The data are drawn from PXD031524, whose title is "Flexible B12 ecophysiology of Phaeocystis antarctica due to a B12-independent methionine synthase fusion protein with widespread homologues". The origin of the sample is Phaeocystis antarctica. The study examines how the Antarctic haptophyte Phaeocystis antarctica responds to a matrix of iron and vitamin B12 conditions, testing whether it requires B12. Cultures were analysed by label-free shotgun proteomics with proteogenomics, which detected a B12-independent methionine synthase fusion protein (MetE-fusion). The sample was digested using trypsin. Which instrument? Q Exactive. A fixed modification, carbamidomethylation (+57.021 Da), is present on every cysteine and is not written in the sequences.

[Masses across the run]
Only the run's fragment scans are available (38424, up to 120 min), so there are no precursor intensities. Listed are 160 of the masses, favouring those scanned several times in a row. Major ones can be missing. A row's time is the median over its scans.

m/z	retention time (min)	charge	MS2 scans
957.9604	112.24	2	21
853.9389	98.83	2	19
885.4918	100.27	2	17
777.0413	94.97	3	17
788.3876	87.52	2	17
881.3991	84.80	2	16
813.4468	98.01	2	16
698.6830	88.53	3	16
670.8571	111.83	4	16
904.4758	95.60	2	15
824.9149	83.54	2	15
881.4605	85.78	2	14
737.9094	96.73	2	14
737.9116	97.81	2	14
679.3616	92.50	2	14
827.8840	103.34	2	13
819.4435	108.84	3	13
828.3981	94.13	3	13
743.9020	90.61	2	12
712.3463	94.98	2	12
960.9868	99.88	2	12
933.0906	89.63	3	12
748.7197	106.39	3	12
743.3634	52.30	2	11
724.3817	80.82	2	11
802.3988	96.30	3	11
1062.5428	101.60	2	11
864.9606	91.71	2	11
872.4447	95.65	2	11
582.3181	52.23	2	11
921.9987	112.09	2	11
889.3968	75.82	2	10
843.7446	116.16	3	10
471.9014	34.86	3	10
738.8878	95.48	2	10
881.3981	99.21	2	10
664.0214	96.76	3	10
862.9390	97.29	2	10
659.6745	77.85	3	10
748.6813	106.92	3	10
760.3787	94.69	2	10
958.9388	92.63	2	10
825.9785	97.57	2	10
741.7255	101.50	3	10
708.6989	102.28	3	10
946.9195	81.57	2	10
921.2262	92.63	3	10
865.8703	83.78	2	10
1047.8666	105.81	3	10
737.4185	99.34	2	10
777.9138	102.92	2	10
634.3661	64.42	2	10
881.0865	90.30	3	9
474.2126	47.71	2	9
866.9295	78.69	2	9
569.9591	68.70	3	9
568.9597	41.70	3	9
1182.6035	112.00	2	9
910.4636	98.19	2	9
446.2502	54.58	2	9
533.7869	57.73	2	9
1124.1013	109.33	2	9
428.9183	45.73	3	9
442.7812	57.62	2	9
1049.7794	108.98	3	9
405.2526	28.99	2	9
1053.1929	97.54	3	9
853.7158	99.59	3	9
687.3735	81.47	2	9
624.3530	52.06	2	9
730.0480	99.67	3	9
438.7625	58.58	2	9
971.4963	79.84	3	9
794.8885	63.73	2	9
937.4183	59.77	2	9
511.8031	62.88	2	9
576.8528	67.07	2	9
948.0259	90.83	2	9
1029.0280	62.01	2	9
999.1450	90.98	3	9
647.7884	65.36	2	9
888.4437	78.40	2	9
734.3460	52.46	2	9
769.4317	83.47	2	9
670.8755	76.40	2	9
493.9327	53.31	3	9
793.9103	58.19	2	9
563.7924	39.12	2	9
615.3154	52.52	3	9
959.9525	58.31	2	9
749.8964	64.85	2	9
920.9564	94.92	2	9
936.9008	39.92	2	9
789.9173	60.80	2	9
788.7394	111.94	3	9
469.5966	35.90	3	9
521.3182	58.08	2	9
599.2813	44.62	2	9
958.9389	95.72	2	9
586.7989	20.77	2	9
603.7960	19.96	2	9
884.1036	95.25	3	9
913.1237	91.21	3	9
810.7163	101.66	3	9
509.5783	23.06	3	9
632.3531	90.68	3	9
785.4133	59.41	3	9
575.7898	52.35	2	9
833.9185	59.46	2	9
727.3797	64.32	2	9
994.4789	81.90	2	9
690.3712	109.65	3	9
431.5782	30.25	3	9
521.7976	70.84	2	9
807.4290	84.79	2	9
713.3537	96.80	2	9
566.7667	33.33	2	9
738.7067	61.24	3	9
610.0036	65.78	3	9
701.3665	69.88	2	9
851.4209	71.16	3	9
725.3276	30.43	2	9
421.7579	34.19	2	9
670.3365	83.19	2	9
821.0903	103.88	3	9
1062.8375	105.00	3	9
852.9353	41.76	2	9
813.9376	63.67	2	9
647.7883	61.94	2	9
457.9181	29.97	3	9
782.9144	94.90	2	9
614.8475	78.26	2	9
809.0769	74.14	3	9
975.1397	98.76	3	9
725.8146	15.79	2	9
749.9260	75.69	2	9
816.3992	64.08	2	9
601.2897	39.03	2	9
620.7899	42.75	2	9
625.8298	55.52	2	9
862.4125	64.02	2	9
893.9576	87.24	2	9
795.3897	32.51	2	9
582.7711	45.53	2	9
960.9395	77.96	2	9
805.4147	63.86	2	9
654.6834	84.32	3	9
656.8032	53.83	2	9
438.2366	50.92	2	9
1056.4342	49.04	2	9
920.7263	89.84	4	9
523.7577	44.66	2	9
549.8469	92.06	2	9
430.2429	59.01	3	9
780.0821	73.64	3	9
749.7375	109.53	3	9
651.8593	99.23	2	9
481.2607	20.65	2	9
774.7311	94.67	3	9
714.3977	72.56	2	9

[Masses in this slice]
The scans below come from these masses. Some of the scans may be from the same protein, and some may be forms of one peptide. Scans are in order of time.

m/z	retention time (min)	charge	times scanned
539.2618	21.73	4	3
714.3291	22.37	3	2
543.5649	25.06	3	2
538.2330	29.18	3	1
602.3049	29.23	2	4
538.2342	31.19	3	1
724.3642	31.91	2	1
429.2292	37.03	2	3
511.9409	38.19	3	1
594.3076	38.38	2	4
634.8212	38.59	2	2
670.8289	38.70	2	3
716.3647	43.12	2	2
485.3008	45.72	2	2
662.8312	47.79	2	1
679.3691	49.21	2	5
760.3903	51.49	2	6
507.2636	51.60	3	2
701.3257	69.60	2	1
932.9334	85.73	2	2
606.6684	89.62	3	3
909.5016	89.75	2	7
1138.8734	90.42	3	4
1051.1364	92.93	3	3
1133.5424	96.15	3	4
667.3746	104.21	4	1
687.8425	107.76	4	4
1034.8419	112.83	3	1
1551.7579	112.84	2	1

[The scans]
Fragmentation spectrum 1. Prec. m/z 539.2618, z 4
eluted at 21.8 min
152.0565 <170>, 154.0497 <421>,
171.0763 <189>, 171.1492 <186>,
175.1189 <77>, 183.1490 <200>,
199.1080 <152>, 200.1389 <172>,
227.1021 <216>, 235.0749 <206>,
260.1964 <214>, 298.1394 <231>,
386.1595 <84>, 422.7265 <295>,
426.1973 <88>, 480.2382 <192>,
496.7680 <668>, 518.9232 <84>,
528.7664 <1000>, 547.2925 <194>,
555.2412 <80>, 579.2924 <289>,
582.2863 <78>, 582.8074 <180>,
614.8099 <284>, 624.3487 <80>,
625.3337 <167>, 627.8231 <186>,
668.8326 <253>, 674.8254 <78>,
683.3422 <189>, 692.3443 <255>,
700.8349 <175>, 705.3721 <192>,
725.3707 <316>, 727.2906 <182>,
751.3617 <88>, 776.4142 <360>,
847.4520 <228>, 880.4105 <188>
Best candidate: AKPEAGAEGDATPDRPAM(+15.99)TPR
P(correct): 90%
Other candidates: none in contention
Protein: FCP1 homology domain-containing protein (PANT1444_LOCUS11864, A0A7S0EQG2)
Matched peaks:
528.7664  y9++
496.7680  y9-CH4SO++
422.7265  y7++
579.2924  y10++
614.8099  y11++
668.8326  y13-CH4SO++
298.1394  internal PEA
547.2925  y10-CH4SO++
480.2382  y8++
582.8074  y11-CH4SO++
700.8349  y13++
200.1389  b2
625.3337  b7
426.1973  internal PEAGA
624.3487  y6-CH4SO
555.2412  internal PEAGAE
175.1189  y1

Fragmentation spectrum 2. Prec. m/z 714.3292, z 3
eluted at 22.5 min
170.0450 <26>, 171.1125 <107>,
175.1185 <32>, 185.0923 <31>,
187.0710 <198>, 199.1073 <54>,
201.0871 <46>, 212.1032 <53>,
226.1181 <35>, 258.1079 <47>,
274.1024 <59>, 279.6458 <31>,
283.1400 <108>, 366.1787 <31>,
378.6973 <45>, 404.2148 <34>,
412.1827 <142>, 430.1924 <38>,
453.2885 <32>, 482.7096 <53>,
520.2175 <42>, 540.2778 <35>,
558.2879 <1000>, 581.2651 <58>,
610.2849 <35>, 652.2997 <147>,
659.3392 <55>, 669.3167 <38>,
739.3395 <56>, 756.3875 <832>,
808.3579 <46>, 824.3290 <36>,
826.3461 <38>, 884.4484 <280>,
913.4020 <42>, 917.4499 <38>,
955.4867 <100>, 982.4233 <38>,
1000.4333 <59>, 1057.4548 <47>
Best candidate: SPGPNQASSSSGEAGAPTPGGAEK
P(correct): 99%
Other candidates: none in contention
Protein: FCP1 homology domain-containing protein (PANT1444_LOCUS11864, A0A7S0EQG2)
Matched peaks:
558.2879  y6
756.3875  y8
884.4484  y10
187.0710  internal GE
652.2997  b7
412.1827  internal PGGAE
283.1400  internal PGGA
171.1125  internal PT-CO
955.4867  y11
274.1024  internal SGE
1000.4333  b11
581.2651  b6
739.3395  b8
659.3392  y7
199.1073  internal PT
212.1032  internal PN
258.1079  internal GEA
1057.4548  b12
808.3579  b9-H2O
201.0871  internal EA
378.6973  y8++
913.4020  b10
982.4233  b11-H2O
540.2778  y6-H2O
226.1181  internal GAP
404.2148  y4
366.1787  internal PGPN
279.6458  y6++
185.0923  b2

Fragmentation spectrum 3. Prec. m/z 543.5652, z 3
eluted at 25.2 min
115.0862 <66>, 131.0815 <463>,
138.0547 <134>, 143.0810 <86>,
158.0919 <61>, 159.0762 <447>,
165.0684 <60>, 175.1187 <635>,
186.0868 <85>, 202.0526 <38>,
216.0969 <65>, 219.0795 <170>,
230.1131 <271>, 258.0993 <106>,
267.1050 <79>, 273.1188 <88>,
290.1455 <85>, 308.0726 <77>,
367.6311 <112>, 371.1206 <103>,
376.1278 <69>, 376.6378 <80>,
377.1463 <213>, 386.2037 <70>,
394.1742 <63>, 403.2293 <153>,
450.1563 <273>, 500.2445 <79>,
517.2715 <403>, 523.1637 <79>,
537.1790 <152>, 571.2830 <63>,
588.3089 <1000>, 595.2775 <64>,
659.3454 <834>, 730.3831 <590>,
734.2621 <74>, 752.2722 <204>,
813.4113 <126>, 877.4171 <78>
Best candidate: SAAM(+15.99)CSQM(+15.99)AAANLDR
P(correct): 99%
Other candidates: none in contention
Protein: Uncharacterized protein (PANT1444_LOCUS19374, A0A7S0NE89)
Matched peaks:
588.3089  y5
659.3454  y6
175.1187  y1
730.3831  y7
131.0815  a2
159.0762  b2
517.2715  y4
230.1131  b3
377.1463  b4
752.2722  b7
219.0795  internal AM(+15.99)
403.2293  y3
537.1790  b5
273.1188  y2-NH3
143.0810  internal AA
290.1455  y2
186.0868  internal AN
500.2445  y4-NH3
523.1637  internal M(+15.99)CSQ
877.4171  y8
308.0726  internal M(+15.99)C
734.2621  b7-H2O
386.2037  y3-NH3
376.1278  internal CSQ
115.0862  internal AA-CO
216.0969  internal SQ
571.2830  y5-NH3
158.0919  y1-NH3

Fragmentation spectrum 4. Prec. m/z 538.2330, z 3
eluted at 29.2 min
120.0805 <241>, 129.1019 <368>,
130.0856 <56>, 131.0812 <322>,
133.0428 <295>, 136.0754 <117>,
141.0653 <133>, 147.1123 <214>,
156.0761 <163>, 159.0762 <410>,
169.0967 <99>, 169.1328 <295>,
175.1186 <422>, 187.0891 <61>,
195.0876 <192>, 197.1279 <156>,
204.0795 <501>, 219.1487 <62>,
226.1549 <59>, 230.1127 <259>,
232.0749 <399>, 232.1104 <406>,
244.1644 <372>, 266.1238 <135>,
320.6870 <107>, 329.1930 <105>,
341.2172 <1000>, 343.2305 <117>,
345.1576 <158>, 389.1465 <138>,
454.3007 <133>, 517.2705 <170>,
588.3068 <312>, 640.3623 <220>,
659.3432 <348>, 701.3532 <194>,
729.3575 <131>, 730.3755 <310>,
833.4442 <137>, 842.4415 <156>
Compared with scan 3, this peptide measures about 16.00 Da lighter. Recurring here: that scan's b2, b3, y1, y4, y5, y6 and y7.
Best candidate: SAAMCSQM(+15.99)AAANLDR
P(correct): 80%
Other candidates: SAAM(+15.99)CSQMAAANLDR - 20%
Protein: Uncharacterized protein (PANT1444_LOCUS19374, A0A7S0NE89)
Matched peaks for the first candidate:
175.1186  y1
159.0762  b2
659.3432  y6
131.0812  a2
588.3068  y5
730.3755  y7
133.0428  immonium C(cam)
230.1127  b3
517.2705  y4
141.0653  b2-H2O
Further peaks fit a co-eluting peptide: CAICDIPPK, charge 2, m/z 537.26; its peaks: y1 147.1123, b2 232.0749, y2 244.1644, y3 341.2172, b3 345.1576, y4 454.3007, y6 729.3575, y7 842.4415

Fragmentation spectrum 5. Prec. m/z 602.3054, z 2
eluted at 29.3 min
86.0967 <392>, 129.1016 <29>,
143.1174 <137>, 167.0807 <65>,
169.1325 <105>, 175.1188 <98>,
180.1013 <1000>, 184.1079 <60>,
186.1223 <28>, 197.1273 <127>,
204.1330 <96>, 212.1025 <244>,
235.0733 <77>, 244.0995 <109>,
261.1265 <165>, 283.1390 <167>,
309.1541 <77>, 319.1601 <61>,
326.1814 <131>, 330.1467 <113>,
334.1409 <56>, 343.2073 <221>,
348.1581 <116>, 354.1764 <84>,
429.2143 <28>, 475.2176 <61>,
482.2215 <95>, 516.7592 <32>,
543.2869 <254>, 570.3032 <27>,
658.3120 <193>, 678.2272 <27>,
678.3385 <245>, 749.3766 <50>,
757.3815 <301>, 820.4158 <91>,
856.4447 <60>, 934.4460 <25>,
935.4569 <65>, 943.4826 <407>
Best candidate: IM(+15.99)SVVDAEPAR
P(correct): 99%
Other candidates: none in contention
Protein: Uncharacterized protein (PANT1444_LOCUS19374, A0A7S0NE89)
Matched peaks:
943.4826  y9
86.0967  immonium L/I
757.3815  y7
543.2869  y5
343.2073  y3
658.3120  y6
261.1265  b2
326.1814  y3-NH3
197.1273  b2-CH4SO
348.1581  b3
330.1467  b3-H2O
175.1188  y1
235.0733  internal M(+15.99)S
856.4447  y8
334.1409  internal M(+15.99)SV
429.2143  b4-H2O
570.3032  p-CH4SO++

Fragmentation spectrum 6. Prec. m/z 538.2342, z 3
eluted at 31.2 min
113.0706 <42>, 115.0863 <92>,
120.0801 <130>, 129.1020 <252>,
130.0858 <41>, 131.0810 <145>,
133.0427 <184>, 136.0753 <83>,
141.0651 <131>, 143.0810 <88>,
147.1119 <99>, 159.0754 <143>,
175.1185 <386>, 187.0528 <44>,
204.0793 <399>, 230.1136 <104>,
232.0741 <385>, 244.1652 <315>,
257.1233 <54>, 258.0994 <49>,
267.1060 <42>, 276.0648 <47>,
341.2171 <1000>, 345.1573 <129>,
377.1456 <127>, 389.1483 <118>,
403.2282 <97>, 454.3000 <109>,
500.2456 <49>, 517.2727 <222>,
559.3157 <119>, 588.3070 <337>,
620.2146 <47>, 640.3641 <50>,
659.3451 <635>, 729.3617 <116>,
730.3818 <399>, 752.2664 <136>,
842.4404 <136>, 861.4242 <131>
Relative to scan 3, the neutral mass is about 15.99 Da lighter. Recurring here: scan 3's b4, b7, y1, y3, y4, y5, y6 and y7. Moved by the same mass: scan 3's y8 to 861.4242.
Best candidate: SAAM(+15.99)CSQMAAANLDR
P(correct): 99%
Other candidates: none in contention
Protein: Uncharacterized protein (PANT1444_LOCUS19374, A0A7S0NE89)
Matched peaks:
659.3451  y6
730.3818  y7
175.1185  y1
588.3070  y5
517.2727  y4
133.0427  immonium C(cam)
131.0810  a2
159.0754  b2
752.2664  b7
141.0651  b2-H2O
861.4242  y8
377.1456  b4
230.1136  b3
403.2282  y3
115.0863  internal AA-CO
143.0810  internal AA
257.1233  internal AAN
500.2456  y4-NH3
Further peaks fit a co-eluting peptide: CAICDIPPK, charge 2, m/z 537.26; its peaks: y1 147.1119, b2 232.0741, y2 244.1652, y3 341.2171, b3 345.1573, y4 454.3000, b5 620.2146, y6 729.3617, y7 842.4404

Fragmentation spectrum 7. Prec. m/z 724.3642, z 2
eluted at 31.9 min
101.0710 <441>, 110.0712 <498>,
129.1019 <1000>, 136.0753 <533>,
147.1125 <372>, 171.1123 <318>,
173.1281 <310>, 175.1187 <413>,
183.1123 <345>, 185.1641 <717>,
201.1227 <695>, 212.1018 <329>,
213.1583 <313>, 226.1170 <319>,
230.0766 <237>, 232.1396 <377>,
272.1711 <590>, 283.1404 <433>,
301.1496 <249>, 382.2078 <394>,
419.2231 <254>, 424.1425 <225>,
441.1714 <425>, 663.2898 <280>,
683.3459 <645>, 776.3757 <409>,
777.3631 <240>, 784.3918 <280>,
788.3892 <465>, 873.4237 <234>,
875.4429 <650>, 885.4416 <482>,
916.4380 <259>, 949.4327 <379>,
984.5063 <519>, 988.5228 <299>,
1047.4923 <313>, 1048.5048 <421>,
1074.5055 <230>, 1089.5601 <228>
Best candidate: AGATVVTASVM(+15.99)PDGR
P(correct): 90%
Other candidates: none in contention
Protein: DJ-1/PfpI domain-containing protein (PANT1444_LOCUS12911, A0A7S0ETD5)
Matched peaks:
984.5063  y10-CH4SO
885.4416  y9-CH4SO
101.0710  a2
283.1404  b4-H2O
1048.5048  y10
175.1187  y1
382.2078  b5-H2O
949.4327  y9
232.1396  y2
784.3918  y8-CH4SO
301.1496  b4
Further peaks fit a co-eluting peptide: DNQTIVIDESNAK, charge 2, m/z 723.86; its peaks: y1 147.1125, b2 230.0766, y4 419.2231, y6 663.2898, y7 776.3757, y8 875.4429, y9 988.5228

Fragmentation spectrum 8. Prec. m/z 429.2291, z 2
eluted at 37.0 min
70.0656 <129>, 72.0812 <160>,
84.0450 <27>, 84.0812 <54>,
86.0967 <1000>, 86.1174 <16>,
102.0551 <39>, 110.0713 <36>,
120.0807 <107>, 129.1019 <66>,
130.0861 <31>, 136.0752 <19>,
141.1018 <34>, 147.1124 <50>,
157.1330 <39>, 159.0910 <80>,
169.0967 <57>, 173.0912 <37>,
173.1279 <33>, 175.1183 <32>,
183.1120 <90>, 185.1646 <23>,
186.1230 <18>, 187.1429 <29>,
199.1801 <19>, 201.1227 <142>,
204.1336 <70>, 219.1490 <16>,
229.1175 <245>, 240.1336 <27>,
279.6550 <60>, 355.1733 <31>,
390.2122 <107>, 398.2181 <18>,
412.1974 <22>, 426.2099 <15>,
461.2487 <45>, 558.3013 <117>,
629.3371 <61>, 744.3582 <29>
Best candidate: LDAPAWGK
P(correct): 99%
Other candidates: none in contention
Protein: Uncharacterized protein (PANT1444_LOCUS8028, A0A7S0EFG4)
Matched peaks:
86.0967  immonium L/I
229.1175  b2
201.1227  a2
70.0656  immonium P
558.3013  y5
390.2122  y3
159.0910  immonium W
204.1336  y2
129.1019  y1-H2O
629.3371  y6
279.6550  y5++
169.0967  internal AP
84.0812  immonium K-NH3
147.1124  y1
461.2487  y4
141.1018  internal AP-CO
130.0861  y1-NH3
355.1733  internal PAW
744.3582  y7
240.1336  internal APA
412.1974  internal PAWG
186.1230  y2-H2O
426.2099  internal APAW

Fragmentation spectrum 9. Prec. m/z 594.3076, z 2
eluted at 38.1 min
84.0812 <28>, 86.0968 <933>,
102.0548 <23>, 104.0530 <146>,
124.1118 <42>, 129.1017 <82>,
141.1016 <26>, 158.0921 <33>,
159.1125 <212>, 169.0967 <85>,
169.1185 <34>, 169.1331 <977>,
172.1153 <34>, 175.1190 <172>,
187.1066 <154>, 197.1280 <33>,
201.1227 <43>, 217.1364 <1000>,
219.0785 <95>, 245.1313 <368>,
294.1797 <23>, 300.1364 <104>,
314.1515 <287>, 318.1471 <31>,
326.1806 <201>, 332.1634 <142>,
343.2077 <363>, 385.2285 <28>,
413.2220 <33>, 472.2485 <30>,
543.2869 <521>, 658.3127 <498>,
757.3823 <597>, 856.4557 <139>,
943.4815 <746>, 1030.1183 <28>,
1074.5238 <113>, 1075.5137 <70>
Compared with scan 5, the neutral mass is about 16.00 Da lighter. Recurring here: scan 5's y1, y3, y5, y6, y7, y8 and y9. Shifted by that mass: scan 5's b2 to 245.1313, b3 to 332.1634.
Best candidate: IMSVVDAEPAR
P(correct): 99%
Other candidates: none in contention
Protein: Uncharacterized protein (PANT1444_LOCUS19374, A0A7S0NE89)
Matched peaks:
217.1364  a2
86.0968  immonium L/I
943.4815  y9
757.3823  y7
543.2869  y5
658.3127  y6
245.1313  b2
343.2077  y3
314.1515  b3-H2O
159.1125  internal SV-CO
326.1806  y3-NH3
175.1190  y1
187.1066  internal SV
104.0530  immonium M
332.1634  b3
856.4557  y8
1074.5238  y10
300.1364  internal MSV-H2O
219.0785  internal MS
169.0967  internal PA
158.0921  y1-NH3
413.2220  b4-H2O
318.1471  internal MSV
472.2485  y4
141.1016  internal PA-CO
102.0548  immonium E

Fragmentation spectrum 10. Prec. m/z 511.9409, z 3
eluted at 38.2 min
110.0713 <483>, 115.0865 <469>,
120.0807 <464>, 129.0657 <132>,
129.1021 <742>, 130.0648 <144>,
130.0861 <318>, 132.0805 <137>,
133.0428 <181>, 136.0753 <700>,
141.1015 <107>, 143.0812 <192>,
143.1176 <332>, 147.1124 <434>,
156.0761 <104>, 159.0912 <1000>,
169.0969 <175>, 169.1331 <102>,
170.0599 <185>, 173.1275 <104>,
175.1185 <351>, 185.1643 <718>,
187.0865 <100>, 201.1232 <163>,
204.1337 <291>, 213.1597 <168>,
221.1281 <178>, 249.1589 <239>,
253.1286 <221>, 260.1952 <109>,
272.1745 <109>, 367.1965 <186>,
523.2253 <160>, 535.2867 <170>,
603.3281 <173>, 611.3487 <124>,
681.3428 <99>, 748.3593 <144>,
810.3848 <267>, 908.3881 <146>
Best candidate: AAWLAK(+14.02)QDTPAYGK
P(correct): 20%
Other candidates: AAWLAKQD(+14.02)TPAYGK - 15%
Protein: Uncharacterized protein (PANT1444_LOCUS8028, A0A7S0EFG4), if the peptide is right
Matched peaks for the first candidate:
159.0912  immonium W
129.1021  y1-H2O
136.0753  immonium Y
115.0865  a2
147.1124  y1
130.0861  y1-NH3
204.1337  y2
143.0812  b2
367.1965  y3
603.3281  y11++
535.2867  y5

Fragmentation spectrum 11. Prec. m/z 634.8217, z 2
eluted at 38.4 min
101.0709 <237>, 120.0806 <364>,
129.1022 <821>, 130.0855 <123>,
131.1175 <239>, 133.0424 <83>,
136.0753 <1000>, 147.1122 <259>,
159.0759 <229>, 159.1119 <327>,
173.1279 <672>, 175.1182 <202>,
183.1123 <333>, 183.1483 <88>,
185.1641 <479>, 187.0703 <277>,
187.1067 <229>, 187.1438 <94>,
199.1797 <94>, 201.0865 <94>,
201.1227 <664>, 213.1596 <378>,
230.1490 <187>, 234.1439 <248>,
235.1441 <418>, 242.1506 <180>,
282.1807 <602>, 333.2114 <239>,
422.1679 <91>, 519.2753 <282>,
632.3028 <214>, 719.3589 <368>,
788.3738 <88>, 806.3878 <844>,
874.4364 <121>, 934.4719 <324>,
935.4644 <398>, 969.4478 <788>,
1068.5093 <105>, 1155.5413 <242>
Best candidate: ISVYSAEGEVSK
P(correct): 99%
Other candidates: none in contention
Protein: Large ribosomal subunit protein uL4 C-terminal domain-containing protein (PANT1444_LOCUS7470, A0A7S0EDW9)
Matched peaks:
136.0753  immonium Y
806.3878  y8
129.1022  y1-H2O
969.4478  y9
173.1279  a2
201.1227  b2
282.1807  b3-H2O
719.3589  y7
183.1123  b2-H2O
159.1119  internal SV-CO
519.2753  y5
187.0703  internal EG
147.1122  y1
234.1439  y2
1155.5413  y11
333.2114  y3
159.0759  internal SA
187.1067  internal SV
130.0855  y1-NH3
1068.5093  y10
201.0865  internal AE
788.3738  y8-H2O

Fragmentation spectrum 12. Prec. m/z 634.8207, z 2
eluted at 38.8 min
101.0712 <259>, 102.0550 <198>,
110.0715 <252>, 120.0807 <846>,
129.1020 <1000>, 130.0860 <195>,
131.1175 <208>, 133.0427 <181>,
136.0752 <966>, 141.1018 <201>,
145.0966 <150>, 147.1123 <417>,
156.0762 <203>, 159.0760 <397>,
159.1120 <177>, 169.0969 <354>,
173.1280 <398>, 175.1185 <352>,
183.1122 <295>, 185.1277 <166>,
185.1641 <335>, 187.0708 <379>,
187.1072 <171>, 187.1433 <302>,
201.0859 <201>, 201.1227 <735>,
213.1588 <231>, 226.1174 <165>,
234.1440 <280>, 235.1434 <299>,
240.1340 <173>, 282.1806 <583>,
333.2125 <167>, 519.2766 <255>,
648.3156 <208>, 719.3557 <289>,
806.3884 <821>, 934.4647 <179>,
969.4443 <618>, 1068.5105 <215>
The same precursor as scan 11 and at about the same time. Recurring here: that scan's y1, y2, y3, y5, y7, y8, y9 and y10.
Best candidate: ISVYSAEGEVSK
P(correct): 99%
Other candidates: none in contention
Protein: Large ribosomal subunit protein uL4 C-terminal domain-containing protein (PANT1444_LOCUS7470, A0A7S0EDW9)
Matched peaks:
129.1020  y1-H2O
136.0752  immonium Y
806.3884  y8
201.1227  b2
969.4443  y9
282.1806  b3-H2O
147.1123  y1
173.1280  a2
159.0760  internal SA
187.0708  internal EG
169.0969  internal SV-H2O
183.1122  b2-H2O
719.3557  y7
234.1440  y2
519.2766  y5
1068.5105  y10
648.3156  y6
201.0859  internal AE
102.0550  immonium E
130.0860  y1-NH3
159.1120  internal SV-CO
187.1072  internal SV
333.2125  y3

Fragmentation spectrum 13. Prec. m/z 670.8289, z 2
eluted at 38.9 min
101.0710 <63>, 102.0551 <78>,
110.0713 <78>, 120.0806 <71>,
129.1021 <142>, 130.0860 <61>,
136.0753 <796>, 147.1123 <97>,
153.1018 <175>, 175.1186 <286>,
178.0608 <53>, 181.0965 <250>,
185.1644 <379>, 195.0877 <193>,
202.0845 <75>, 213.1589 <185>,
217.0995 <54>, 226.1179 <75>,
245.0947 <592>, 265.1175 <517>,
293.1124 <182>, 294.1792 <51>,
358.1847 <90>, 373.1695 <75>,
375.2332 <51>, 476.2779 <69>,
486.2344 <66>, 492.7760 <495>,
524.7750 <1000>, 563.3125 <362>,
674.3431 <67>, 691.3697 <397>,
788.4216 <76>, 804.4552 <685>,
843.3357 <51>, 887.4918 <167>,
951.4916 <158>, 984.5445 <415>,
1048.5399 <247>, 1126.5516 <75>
Best candidate: YEPM(+15.99)LQSTSLR
P(correct): 99%
Other candidates: none in contention
Protein: Uncharacterized protein (PANT1444_LOCUS11019, A0A6T7RXJ0)
Matched peaks:
524.7750  y9++
136.0753  immonium Y
804.4552  y7
245.0947  internal PM(+15.99)
265.1175  a2
492.7760  y9-CH4SO++
984.5445  y9-CH4SO
691.3697  y6
563.3125  y5
175.1186  y1
1048.5399  y9
293.1124  b2
887.4918  y8-CH4SO
951.4916  y8
102.0551  immonium E
476.2779  y4
674.3431  y6-NH3
486.2344  internal PM(+15.99)LQ
101.0710  immonium Q
217.0995  internal PM(+15.99)-CO
375.2332  y3

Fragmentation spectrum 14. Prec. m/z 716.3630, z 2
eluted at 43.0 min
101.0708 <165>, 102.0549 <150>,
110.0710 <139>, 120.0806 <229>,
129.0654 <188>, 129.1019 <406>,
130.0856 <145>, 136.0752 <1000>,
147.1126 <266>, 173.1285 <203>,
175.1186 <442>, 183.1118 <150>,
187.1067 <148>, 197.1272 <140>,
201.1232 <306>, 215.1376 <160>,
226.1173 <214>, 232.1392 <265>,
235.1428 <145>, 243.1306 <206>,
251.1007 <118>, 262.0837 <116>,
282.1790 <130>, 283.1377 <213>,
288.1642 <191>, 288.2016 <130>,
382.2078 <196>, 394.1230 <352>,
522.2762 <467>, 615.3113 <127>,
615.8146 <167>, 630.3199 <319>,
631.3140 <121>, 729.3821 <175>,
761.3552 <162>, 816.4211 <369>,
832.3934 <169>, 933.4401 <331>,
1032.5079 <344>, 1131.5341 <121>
Relative to scan 7, this peptide measures about 16.00 Da lighter. Recurring here: scan 7's y1 and y2. Shifted by that mass: scan 7's y9 to 933.4401, y10 to 1032.5079.
Best candidate: AGATVVTASVMPDGR
P(correct): 99%
Other candidates: none in contention
Protein: DJ-1/PfpI domain-containing protein (PANT1444_LOCUS12911, A0A7S0ETD5)
Matched peaks:
175.1186  y1
1032.5079  y10
933.4401  y9
232.1392  y2
283.1377  b4-H2O
382.2078  b5-H2O
129.0654  b2
832.3934  y8
101.0708  a2
761.3552  y7

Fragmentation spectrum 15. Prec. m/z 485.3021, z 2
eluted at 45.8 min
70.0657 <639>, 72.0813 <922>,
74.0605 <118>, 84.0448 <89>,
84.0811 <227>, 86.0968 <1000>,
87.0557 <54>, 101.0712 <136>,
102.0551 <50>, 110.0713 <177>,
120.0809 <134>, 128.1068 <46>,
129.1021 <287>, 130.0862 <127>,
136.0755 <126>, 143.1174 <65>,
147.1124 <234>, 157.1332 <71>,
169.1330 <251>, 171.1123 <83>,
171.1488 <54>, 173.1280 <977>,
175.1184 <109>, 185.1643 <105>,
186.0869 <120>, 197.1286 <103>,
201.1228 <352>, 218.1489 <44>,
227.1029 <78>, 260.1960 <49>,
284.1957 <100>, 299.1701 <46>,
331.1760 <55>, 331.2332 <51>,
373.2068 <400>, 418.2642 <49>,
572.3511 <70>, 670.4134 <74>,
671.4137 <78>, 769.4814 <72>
Best candidate: TVVAILPEK
P(correct): 99%
Other candidates: none in contention
Protein: Aminopeptidase N-like N-terminal domain-containing protein (PANT1444_LOCUS581, A0A7S0DWZ7)
Matched peaks:
86.0968  immonium L/I
173.1280  a2
72.0813  immonium V
70.0657  immonium P
373.2068  y3
201.1228  b2
129.1021  y1-H2O
147.1124  y1
84.0811  immonium K-NH3
130.0862  y1-NH3
74.0605  a1
284.1957  internal VAI
84.0448  immonium E-H2O
171.1123  internal VA
227.1029  internal PE
670.4134  y6
769.4814  y7
143.1174  internal VA-CO
102.0551  immonium E

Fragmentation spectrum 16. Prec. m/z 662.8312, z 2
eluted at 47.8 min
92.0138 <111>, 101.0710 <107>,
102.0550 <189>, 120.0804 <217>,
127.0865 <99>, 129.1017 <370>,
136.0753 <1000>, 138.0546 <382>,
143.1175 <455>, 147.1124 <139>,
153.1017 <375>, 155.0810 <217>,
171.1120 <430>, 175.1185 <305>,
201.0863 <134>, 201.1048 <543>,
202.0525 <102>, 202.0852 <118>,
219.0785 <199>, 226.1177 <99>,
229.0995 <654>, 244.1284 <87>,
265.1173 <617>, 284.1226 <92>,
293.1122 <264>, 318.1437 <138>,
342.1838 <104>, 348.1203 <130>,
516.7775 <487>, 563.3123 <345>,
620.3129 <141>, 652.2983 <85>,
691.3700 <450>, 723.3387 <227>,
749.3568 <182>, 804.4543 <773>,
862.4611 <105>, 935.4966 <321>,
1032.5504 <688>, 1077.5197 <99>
Against scan 13, the neutral mass is about 16.00 Da lighter. The peaks in common include scan 13's b2, y1, y5, y6 and y7. Moved by the same mass, divided by the ion's charge: scan 13's y8 to 935.4966, y9 to 1032.5504, y9++ to 516.7775.
Best candidate: YEPMLQSTSLR
P(correct): 99%
Other candidates: none in contention
Protein: Uncharacterized protein (PANT1444_LOCUS11019, A0A6T7RXJ0)
Matched peaks:
136.0753  immonium Y
804.4543  y7
1032.5504  y9
229.0995  internal PM
265.1173  a2
201.1048  internal PM-CO
516.7775  y9++
691.3700  y6
563.3123  y5
935.4966  y8
175.1185  y1
293.1122  b2
102.0550  immonium E
101.0710  immonium Q
342.1838  internal PML

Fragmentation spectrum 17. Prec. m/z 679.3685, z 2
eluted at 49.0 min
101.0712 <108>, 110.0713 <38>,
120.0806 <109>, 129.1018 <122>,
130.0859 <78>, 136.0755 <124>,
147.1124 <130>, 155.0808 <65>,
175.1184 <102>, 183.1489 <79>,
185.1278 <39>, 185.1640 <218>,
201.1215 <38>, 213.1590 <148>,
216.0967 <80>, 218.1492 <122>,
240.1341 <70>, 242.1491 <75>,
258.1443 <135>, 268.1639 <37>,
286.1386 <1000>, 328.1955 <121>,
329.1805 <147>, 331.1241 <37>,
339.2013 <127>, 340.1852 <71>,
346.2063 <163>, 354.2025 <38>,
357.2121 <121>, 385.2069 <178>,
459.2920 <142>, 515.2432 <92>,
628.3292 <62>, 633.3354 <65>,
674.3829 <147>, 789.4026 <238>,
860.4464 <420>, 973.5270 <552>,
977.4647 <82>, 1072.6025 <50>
Best candidate: GDLVLADSQLQAK
P(correct): 99%
Other candidates: none in contention
Protein: Uncharacterized protein (PANT1444_LOCUS19374, A0A7S0NE89)
Matched peaks:
286.1386  b3
973.5270  y9
860.4464  y8
789.4026  y7
185.1640  internal LV-CO
385.2069  b4
346.2063  y3
213.1590  internal LV
329.1805  y3-NH3
674.3829  y6
459.2920  y4
258.1443  a3
147.1124  y1
129.1018  y1-H2O
218.1492  y2
328.1955  y3-H2O
357.2121  a4
101.0712  immonium Q
216.0967  internal SQ
130.0859  y1-NH3
242.1491  internal QL
1072.6025  y10
185.1278  internal LA
201.1215  y2-NH3
331.1241  internal DSQ

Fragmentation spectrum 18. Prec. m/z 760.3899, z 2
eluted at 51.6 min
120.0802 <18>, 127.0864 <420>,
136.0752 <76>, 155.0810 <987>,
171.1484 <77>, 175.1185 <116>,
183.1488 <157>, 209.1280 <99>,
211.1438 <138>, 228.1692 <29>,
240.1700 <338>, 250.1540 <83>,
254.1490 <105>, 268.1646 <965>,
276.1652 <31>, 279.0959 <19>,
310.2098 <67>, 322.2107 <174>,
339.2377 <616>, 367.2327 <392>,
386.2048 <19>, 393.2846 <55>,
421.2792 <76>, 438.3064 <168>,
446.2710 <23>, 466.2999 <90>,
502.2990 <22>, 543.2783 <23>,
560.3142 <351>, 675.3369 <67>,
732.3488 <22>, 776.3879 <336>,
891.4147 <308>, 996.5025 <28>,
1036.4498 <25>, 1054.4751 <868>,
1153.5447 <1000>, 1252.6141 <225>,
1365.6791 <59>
Best candidate: GPLVVYDTDNGITR
P(correct): 99%
Other candidates: none in contention
Protein: Large ribosomal subunit protein uL4 C-terminal domain-containing protein (PANT1444_LOCUS7470, A0A7S0EDW9)
Matched peaks:
1153.5447  y10
155.0810  b2
268.1646  b3
1054.4751  y9
339.2377  a4
127.0864  a2
367.2327  b4
560.3142  y5
240.1700  a3
776.3879  y7
891.4147  y8
1252.6141  y11
438.3064  a5
183.1488  internal PL-CO
211.1438  internal PL
175.1185  y1
466.2999  b5
250.1540  b3-H2O
136.0752  immonium Y
310.2098  internal PLV
675.3369  y6
276.1652  y2
446.2710  y4
386.2048  internal NGIT
279.0959  internal YD

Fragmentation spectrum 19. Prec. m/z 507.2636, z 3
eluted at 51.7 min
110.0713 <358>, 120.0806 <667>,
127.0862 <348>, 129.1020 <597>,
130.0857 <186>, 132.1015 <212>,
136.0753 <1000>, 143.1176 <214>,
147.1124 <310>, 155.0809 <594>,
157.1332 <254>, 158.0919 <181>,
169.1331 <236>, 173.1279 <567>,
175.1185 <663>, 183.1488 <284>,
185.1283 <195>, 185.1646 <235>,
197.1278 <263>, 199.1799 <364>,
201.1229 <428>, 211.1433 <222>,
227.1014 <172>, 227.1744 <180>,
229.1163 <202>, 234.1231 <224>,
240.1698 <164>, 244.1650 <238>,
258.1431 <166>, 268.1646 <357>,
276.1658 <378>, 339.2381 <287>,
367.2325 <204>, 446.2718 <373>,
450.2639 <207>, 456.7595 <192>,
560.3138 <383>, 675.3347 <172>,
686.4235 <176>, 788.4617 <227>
The same neutral mass as scan 18, at another charge and at about the same time. Shared peaks include scan 18's b2, b3, b4, y1, y2, y4, y5 and y6.
Best candidate: GPLVVYDTDNGITR
P(correct): 99%
Other candidates: none in contention
Protein: Large ribosomal subunit protein uL4 C-terminal domain-containing protein (PANT1444_LOCUS7470, A0A7S0EDW9)
Matched peaks:
136.0753  immonium Y
175.1185  y1
155.0809  b2
560.3138  y5
276.1658  y2
446.2718  y4
268.1646  b3
127.0862  a2
339.2381  a4
367.2325  b4
158.0919  y1-NH3
675.3347  y6
240.1698  a3

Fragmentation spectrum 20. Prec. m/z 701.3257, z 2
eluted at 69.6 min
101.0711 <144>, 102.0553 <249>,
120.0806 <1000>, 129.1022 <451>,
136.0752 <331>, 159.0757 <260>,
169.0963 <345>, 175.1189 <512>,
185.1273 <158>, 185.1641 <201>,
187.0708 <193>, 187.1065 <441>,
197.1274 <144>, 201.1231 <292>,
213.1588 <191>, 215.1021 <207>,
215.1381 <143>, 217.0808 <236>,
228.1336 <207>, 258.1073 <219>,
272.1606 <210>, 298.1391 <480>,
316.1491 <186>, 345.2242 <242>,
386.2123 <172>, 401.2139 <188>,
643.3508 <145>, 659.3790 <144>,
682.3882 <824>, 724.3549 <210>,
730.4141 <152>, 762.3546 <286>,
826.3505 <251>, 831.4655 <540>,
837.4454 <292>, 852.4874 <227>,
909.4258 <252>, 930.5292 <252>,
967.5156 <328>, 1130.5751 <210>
Best candidate: GDDFELTYDGLR selected as M+1
P(correct): 55%
Other candidates: none in contention
Protein: Aminopeptidase N-like N-terminal domain-containing protein (PANT1444_LOCUS581, A0A7S0DWZ7), if the peptide is right
Matched peaks:
120.0806  immonium F
175.1189  y1
136.0752  immonium Y
837.4454  y7
102.0553  immonium E
345.2242  y3
724.3549  y6

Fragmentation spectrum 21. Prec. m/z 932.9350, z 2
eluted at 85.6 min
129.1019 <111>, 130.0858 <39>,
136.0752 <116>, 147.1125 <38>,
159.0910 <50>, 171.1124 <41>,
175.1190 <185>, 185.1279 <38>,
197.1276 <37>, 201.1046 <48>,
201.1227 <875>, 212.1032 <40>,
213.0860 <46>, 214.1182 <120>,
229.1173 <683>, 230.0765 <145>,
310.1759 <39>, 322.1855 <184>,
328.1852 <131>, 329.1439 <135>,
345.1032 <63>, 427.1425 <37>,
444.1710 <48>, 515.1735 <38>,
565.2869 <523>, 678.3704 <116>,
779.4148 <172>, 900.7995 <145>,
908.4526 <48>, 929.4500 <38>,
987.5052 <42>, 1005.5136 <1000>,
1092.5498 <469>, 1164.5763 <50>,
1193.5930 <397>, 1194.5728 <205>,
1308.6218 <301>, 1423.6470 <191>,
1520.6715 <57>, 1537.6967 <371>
Best candidate: DIVNDDTSPETIGWFR
P(correct): 99%
Other candidates: none in contention
Protein: Uncharacterized protein (PANT1444_LOCUS19374, A0A7S0NE89)
Matched peaks:
1005.5136  y8
201.1227  a2
229.1173  b2
565.2869  y4
1092.5498  y9
1193.5930  y10
1537.6967  y13
1308.6218  y11
1423.6470  y12
175.1190  y1
322.1855  y2
779.4148  y6
230.0765  internal ND
329.1439  internal VND
328.1852  b3
214.1182  internal VN
678.3704  y5
345.1032  internal NDD
1520.6715  y13-NH3
159.0910  immonium W
444.1710  internal VNDD
908.4526  y7
987.5052  y8-H2O
171.1124  internal IG
310.1759  b3-H2O

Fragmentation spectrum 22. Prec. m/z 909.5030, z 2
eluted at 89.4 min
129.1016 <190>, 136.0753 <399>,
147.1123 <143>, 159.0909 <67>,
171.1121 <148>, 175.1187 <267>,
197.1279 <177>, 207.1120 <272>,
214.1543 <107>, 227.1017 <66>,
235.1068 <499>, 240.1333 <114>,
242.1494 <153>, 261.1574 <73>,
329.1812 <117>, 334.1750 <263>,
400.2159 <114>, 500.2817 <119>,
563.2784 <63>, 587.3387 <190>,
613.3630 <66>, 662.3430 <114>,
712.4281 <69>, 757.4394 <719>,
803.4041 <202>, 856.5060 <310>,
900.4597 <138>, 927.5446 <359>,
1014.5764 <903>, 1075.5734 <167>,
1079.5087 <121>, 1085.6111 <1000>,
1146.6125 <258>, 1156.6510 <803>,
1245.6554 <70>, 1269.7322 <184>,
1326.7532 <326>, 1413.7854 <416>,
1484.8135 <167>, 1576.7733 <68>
Best candidate: YAVASGLAASAVPALVMAR
P(correct): 99%
Other candidates: none in contention
Protein: Large ribosomal subunit protein uL4 C-terminal domain-containing protein (PANT1444_LOCUS7470, A0A7S0EDW9)
Matched peaks:
1085.6111  y11
1014.5764  y10
1156.6510  y12
757.4394  y7
235.1068  b2
1413.7854  y15
136.0753  immonium Y
927.5446  y9
1326.7532  y14
856.5060  y8
207.1120  a2
175.1187  y1
334.1750  b3
1269.7322  y13
197.1279  internal VP
1484.8135  y16
242.1494  internal AVA
171.1121  internal AV
329.1812  internal AVAS
662.3430  b7

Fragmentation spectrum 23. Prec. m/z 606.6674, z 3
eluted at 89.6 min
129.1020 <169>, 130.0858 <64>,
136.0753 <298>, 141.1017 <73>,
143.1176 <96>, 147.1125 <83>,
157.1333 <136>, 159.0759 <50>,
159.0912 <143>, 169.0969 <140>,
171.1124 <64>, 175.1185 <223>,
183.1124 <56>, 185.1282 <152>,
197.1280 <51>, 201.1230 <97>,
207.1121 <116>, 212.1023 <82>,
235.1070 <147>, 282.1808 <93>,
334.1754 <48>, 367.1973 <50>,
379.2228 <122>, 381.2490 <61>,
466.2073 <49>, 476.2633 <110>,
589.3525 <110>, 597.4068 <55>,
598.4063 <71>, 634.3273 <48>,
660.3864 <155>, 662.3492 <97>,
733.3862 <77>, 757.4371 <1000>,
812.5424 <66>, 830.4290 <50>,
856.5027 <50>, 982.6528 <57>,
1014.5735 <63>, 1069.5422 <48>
Same neutral mass as scan 22, at another charge and at about the same time. The peaks in common include scan 22's b2, b3, b7, y1, y7, y8 and y10.
Best candidate: YAVASGLAASAVPALVMAR
P(correct): 99%
Other candidates: none in contention
Protein: Large ribosomal subunit protein uL4 C-terminal domain-containing protein (PANT1444_LOCUS7470, A0A7S0EDW9)
Matched peaks:
757.4371  y7
136.0753  immonium Y
175.1185  y1
660.3864  y6
185.1282  internal LA
235.1070  b2
169.0969  internal PA
157.1333  internal LA-CO
379.2228  y7++
207.1121  a2
589.3525  y5
476.2633  y4
662.3492  b7
143.1176  internal AV-CO
282.1808  internal PAL
733.3862  b8
141.1017  internal PA-CO
171.1124  internal AV
1014.5735  y10
381.2490  internal VPAL
197.1280  internal VP
856.5027  y8
159.0759  internal AS
334.1754  b3

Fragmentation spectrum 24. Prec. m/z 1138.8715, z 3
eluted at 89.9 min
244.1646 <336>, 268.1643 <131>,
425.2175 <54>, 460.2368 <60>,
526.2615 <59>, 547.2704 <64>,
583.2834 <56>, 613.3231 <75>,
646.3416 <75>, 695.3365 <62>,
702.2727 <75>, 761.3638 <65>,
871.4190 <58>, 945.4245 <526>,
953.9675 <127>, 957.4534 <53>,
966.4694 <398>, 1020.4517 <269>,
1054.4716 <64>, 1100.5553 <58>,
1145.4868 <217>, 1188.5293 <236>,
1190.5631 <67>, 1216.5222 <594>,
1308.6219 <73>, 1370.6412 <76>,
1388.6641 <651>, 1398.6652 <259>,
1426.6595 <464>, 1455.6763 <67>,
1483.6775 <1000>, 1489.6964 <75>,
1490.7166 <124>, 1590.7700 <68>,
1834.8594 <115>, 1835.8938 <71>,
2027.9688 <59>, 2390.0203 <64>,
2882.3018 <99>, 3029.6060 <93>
Best candidate: LRLDDEEGGCAPLGPPFTTPTGIGW(+15.99)DVSSEPK
P(correct): 75%
Other candidates: none in contention
Protein: Uncharacterized protein (PANT1444_LOCUS19374, A0A7S0NE89), if the peptide is right
Matched peaks:
1483.6775  b14
1388.6641  y13
1216.5222  b11
945.4245  y8-H2O
1426.6595  b13
966.4694  y18++
244.1646  y2
1020.4517  y9
1398.6652  a13
1188.5293  a11
1145.4868  b10
268.1643  internal PLG
1834.8594  y17
1370.6412  y13-H2O
613.3231  b5
646.3416  y6
1489.6964  y14
1590.7700  y15
1190.5631  y11
1455.6763  a14
761.3638  y7
547.2704  y5
460.2368  y4
871.4190  b7
957.4534  y18-H2O++

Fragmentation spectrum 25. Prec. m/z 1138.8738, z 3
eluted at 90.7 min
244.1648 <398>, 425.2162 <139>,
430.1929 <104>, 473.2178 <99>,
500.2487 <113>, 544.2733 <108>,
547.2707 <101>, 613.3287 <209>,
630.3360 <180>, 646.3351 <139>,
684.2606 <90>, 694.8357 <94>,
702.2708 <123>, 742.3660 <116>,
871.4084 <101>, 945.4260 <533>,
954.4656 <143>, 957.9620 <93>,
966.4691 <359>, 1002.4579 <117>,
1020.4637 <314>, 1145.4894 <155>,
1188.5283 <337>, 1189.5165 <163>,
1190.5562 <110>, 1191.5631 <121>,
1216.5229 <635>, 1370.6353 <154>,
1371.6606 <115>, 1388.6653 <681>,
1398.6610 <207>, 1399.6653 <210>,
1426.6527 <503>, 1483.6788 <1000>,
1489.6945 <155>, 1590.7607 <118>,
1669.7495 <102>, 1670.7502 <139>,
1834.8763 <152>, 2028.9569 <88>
Best candidate: LRLDDEEGGCAPLGPPFTTPTGIGW(+15.99)DVSSEPK
P(correct): 70%
Other candidates: none in contention
Protein: Uncharacterized protein (PANT1444_LOCUS19374, A0A7S0NE89), if the peptide is right
Matched peaks:
1483.6788  b14
1388.6653  y13
1216.5229  b11
945.4260  y8-H2O
1426.6527  b13
244.1648  y2
966.4691  y18++
1188.5283  a11
1020.4637  y9
1399.6653  a13 iso1
613.3287  b5
1398.6610  a13
1145.4894  b10
1834.8763  y17
646.3351  y6
1191.5631  y11 iso1
1590.7607  y15
1002.4579  y9-H2O
742.3660  b6
1190.5562  y11
544.2733  internal PPFTT
547.2707  y5
871.4084  b7
473.2178  y8-H2O++
694.8357  y13++
957.9620  y18-NH3++

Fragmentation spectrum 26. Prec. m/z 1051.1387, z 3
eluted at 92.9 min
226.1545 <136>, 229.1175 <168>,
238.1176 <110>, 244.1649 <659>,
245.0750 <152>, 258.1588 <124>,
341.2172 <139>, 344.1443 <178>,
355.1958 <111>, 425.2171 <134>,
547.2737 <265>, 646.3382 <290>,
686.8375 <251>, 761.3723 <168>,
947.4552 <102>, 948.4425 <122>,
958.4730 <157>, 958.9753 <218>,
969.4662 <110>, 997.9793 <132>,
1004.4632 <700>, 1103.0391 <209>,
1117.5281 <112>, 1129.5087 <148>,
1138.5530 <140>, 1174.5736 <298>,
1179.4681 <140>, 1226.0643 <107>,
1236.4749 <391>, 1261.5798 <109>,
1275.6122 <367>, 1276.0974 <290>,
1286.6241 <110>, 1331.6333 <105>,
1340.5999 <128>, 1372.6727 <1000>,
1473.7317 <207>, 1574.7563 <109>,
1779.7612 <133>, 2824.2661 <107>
Best candidate: none found

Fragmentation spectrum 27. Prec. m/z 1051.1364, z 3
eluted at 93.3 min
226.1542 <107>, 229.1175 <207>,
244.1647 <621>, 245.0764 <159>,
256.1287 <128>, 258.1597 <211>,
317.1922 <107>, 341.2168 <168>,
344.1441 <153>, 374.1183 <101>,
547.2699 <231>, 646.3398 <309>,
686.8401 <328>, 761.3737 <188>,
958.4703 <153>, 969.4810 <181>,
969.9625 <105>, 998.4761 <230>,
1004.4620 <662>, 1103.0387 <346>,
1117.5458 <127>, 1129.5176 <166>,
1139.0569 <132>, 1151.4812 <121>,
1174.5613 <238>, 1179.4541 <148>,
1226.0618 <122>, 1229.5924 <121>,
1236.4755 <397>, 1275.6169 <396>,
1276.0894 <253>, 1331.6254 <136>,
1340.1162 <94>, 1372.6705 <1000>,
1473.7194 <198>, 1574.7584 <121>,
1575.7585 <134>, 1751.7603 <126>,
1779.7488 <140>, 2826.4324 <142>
Best candidate: LDDEEGGCAPLGPPFTTPTGIGWDVSSEPK with a sodium ion in place of a proton (+21.982 Da); the site is not settled
P(correct): 90%
Other candidates: none in contention
Protein: Uncharacterized protein (PANT1444_LOCUS19374, A0A7S0NE89)
Matched peaks:
1372.6705  y13
1004.4620  y9
244.1647  y2
1236.4755  b12
1275.6169  y12
686.8401  y13++
646.3398  y6
1174.5613  y11
547.2699  y5
229.1175  b2
1473.7194  y14
761.3737  y7
245.0764  internal DE
344.1441  b3
958.4703  y18++
1179.4541  b11
1779.7488  b17
1575.7585  y15 iso1
256.1287  internal PTG
1117.5458  y10
1751.7603  a17
1574.7584  y15
226.1542  y2-H2O
1340.1162  y26++

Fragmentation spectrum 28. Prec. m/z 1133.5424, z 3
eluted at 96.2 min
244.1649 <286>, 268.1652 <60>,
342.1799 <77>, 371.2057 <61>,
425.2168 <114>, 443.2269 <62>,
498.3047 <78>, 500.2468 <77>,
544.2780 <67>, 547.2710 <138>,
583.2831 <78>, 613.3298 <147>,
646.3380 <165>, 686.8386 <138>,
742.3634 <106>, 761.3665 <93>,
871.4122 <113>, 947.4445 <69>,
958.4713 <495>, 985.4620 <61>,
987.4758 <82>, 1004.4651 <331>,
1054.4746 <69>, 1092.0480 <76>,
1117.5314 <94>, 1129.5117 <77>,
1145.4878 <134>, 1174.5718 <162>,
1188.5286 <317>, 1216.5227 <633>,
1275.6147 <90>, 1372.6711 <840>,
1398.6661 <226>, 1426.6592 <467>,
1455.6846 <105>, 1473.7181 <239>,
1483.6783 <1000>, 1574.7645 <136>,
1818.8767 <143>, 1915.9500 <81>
Against scan 27, this peptide measures about 247.22 Da heavier. Recurring here: scan 27's y9, y11, y12, y13, y13++, y14, y15 and y18++. Moved by the same mass: that scan's b11 to 1426.6592 (b13 here), b12 to 1483.6783 (b14 here).
Best candidate: LRLDDEEGGCAPLGPPFTTPTGIGWDVSSEPK
P(correct): 99%
Other candidates: none in contention
Protein: Uncharacterized protein (PANT1444_LOCUS19374, A0A7S0NE89)
Matched peaks:
1483.6783  b14
1372.6711  y13
1216.5227  b11
958.4713  y18++
1426.6592  b13
1004.4651  y9
1188.5286  a11
244.1649  y2
1473.7181  y14
1398.6661  a13
646.3380  y6
1174.5718  y11
613.3298  b5
1818.8767  y17
686.8386  y13++
547.2710  y5
1574.7645  y15
1145.4878  b10
871.4122  b7
1455.6846  a14
761.3665  y7
1275.6147  y12
1915.9500  y18
498.3047  b4
342.1799  internal PPF
500.2468  internal RLDD
1092.0480  y21++
947.4445  y8
544.2780  internal PPFTT
443.2269  internal PPFT
985.4620  b9
268.1652  internal PLG

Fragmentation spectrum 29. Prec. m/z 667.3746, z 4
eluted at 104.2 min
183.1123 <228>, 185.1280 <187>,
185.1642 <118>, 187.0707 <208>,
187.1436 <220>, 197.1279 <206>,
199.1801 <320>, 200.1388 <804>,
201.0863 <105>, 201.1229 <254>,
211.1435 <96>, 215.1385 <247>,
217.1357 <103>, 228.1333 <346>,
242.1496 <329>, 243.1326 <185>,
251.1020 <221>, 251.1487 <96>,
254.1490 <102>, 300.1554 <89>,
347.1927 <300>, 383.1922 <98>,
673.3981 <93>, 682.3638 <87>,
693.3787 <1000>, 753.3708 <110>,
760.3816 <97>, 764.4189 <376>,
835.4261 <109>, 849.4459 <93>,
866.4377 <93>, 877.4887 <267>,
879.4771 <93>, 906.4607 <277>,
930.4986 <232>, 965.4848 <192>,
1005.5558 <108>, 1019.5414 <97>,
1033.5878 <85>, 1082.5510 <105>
Best candidate: NIPGVELANVNSLNLLQLAPGGHLGR
P(correct): 60%
Other candidates: none in contention
Protein: Large ribosomal subunit protein uL4 C-terminal domain-containing protein (PANT1444_LOCUS7470, A0A7S0EDW9), if the peptide is right
Matched peaks:
693.3787  y7
200.1388  a2
764.4189  y8
228.1333  b2
347.1927  y7++
877.4887  y9
1005.5558  y10
254.1490  internal PGV
383.1922  internal PGVE
673.3981  y13++

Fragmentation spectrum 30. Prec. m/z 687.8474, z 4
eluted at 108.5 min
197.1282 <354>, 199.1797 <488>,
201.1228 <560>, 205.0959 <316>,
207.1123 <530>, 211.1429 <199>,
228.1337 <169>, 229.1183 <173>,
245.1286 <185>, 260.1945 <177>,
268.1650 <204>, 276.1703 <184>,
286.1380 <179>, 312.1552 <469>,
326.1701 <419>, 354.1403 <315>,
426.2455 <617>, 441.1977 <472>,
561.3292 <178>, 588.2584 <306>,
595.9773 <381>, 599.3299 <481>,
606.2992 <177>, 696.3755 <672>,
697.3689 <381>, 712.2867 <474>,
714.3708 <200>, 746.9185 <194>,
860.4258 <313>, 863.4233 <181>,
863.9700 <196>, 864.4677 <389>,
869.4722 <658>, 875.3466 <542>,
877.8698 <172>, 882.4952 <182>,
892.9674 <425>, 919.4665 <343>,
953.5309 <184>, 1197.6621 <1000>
Best candidate: no confident match

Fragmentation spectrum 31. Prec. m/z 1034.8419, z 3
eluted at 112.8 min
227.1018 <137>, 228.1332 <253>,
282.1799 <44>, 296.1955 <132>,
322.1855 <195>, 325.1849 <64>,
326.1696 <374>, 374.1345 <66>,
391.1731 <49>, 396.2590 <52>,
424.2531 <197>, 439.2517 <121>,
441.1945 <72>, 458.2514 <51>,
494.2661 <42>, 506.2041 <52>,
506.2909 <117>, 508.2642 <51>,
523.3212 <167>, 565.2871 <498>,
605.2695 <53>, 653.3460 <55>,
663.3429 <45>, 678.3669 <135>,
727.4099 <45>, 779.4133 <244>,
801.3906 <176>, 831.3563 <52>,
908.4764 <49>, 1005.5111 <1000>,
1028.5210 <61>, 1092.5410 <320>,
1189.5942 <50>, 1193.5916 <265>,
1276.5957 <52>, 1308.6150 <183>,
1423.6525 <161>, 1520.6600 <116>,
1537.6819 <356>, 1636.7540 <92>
Compared with scan 21, the neutral mass is about 1237.65 Da heavier. Recurring here: scan 21's y5, y6, y8, y9, y10, y11, y12 and y13.
Best candidate: LNPVVGFWDPLDIVNDDTSPETIGWFR
P(correct): 99%
Other candidates: none in contention
Protein: Uncharacterized protein (PANT1444_LOCUS19374, A0A7S0NE89)
Matched peaks:
1005.5111  y8
565.2871  y4
326.1696  internal DPL
1537.6819  y13
1092.5410  y9
1193.5916  y10
228.1332  b2
779.4133  y6
424.2531  b4
322.1855  y2
1308.6150  y11
523.3212  b5
1423.6525  y12
227.1018  internal PE
678.3669  y5
296.1955  internal PVV
439.2517  internal PLDI
506.2909  b5-NH3
1520.6600  y13-NH3
1636.7540  y14
441.1945  internal DPLD
325.1849  b3
1028.5210  b9
506.2041  internal GFWD
396.2590  a4
508.2642  y3
391.1731  internal GFW
727.4099  b7

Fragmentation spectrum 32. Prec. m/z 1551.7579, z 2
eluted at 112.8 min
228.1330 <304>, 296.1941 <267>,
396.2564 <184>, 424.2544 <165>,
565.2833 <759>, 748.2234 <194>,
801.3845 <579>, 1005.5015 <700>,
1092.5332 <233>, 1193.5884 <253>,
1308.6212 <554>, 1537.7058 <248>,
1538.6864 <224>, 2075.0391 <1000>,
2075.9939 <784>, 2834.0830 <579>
The same neutral mass as scan 31, at another charge and at about the same time. Recurring here: scan 31's b2, b4, y4, y8, y9, y10, y11 and y13.
Best candidate: LNPVVGFWDPLDIVNDDTSPETIGWFR
P(correct): 90%
Other candidates: none in contention
Protein: Uncharacterized protein (PANT1444_LOCUS19374, A0A7S0NE89)
Matched peaks:
2075.0391  y18
565.2833  y4
1005.5015  y8
1308.6212  y11
228.1330  b2
296.1941  internal PVV
1193.5884  y10
1537.7058  y13
1092.5332  y9
396.2564  a4
424.2544  b4

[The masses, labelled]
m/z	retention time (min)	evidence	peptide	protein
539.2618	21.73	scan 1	AKPEAGAEGDATPDRPAM(+15.99)TPR	FCP1 homology domain-containing protein (A0A7S0EQG2)
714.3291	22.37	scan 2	SPGPNQASSSSGEAGAPTPGGAEK	FCP1 homology domain-containing protein (A0A7S0EQG2)
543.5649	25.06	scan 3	SAAM(+15.99)CSQM(+15.99)AAANLDR	Uncharacterized protein (A0A7S0NE89)
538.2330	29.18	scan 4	SAAMCSQM(+15.99)AAANLDR (site uncertain)	Uncharacterized protein (A0A7S0NE89)
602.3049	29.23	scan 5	IM(+15.99)SVVDAEPAR	Uncharacterized protein (A0A7S0NE89)
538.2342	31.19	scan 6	SAAM(+15.99)CSQMAAANLDR	Uncharacterized protein (A0A7S0NE89)
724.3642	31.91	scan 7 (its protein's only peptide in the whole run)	AGATVVTASVM(+15.99)PDGR	DJ-1/PfpI domain-containing protein (A0A7S0ETD5) (rests on one peptide)
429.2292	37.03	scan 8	LDAPAWGK	Uncharacterized protein (A0A7S0EFG4)
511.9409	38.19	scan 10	AAWLAK(+14.02)QDTPAYGK (only a guess)	Uncharacterized protein (A0A7S0EFG4), if the peptide is right
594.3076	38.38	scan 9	IMSVVDAEPAR	Uncharacterized protein (A0A7S0NE89)
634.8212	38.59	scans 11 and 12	ISVYSAEGEVSK	Large ribosomal subunit protein uL4 C-terminal domain-containing protein (A0A7S0EDW9)
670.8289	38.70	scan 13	YEPM(+15.99)LQSTSLR	Uncharacterized protein (A0A6T7RXJ0)
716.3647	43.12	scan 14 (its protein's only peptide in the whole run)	AGATVVTASVMPDGR	DJ-1/PfpI domain-containing protein (A0A7S0ETD5) (rests on one peptide)
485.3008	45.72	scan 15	TVVAILPEK	Aminopeptidase N-like N-terminal domain-containing protein (A0A7S0DWZ7)
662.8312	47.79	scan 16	YEPMLQSTSLR	Uncharacterized protein (A0A6T7RXJ0)
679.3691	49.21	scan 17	GDLVLADSQLQAK	Uncharacterized protein (A0A7S0NE89)
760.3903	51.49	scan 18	GPLVVYDTDNGITR	Large ribosomal subunit protein uL4 C-terminal domain-containing protein (A0A7S0EDW9)
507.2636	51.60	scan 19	GPLVVYDTDNGITR	Large ribosomal subunit protein uL4 C-terminal domain-containing protein (A0A7S0EDW9)
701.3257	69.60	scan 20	GDDFELTYDGLR selected as M+1 (uncertain)	Aminopeptidase N-like N-terminal domain-containing protein (A0A7S0DWZ7), if the peptide is right
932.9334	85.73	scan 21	DIVNDDTSPETIGWFR	Uncharacterized protein (A0A7S0NE89)
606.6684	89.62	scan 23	YAVASGLAASAVPALVMAR	Large ribosomal subunit protein uL4 C-terminal domain-containing protein (A0A7S0EDW9)
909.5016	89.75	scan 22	YAVASGLAASAVPALVMAR	Large ribosomal subunit protein uL4 C-terminal domain-containing protein (A0A7S0EDW9)
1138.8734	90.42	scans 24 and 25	LRLDDEEGGCAPLGPPFTTPTGIGW(+15.99)DVSSEPK (uncertain)	Uncharacterized protein (A0A7S0NE89), if the peptide is right
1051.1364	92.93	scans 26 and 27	LDDEEGGCAPLGPPFTTPTGIGWDVSSEPK and a sodium ion in place of a proton (+21.982 Da), position not fixed by the fragments	Uncharacterized protein (A0A7S0NE89)
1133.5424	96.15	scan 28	LRLDDEEGGCAPLGPPFTTPTGIGWDVSSEPK	Uncharacterized protein (A0A7S0NE89)
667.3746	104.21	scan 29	NIPGVELANVNSLNLLQLAPGGHLGR (uncertain)	Large ribosomal subunit protein uL4 C-terminal domain-containing protein (A0A7S0EDW9), if the peptide is right
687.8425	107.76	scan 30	not assigned	-
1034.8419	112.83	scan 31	LNPVVGFWDPLDIVNDDTSPETIGWFR	Uncharacterized protein (A0A7S0NE89)
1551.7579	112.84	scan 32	LNPVVGFWDPLDIVNDDTSPETIGWFR	Uncharacterized protein (A0A7S0NE89)

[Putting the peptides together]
- Scans 1 and 2: 2 peptides of FCP1 homology domain-containing protein (PANT1444_LOCUS11864, A0A7S0EQG2). These scans cover residues 30-50 and 100-123 of its 394 residues.
- Scans 3, 4, 5, 6, 9, 17, 21, 27, 28, 31 and 32: 7 peptides of Uncharacterized protein (PANT1444_LOCUS19374, A0A7S0NE89). These scans cover residues 47-70, 73-119 and 131-157 of its 167 residues. Scans 24 and 25 may belong here too.
- Scans 11, 12, 18, 19, 22 and 23: 3 peptides of Large ribosomal subunit protein uL4 C-terminal domain-containing protein (PANT1444_LOCUS7470, A0A7S0EDW9). These scans cover residues 7-18, 120-138 and 204-217 of its 387 residues. Scan 29 may belong here too.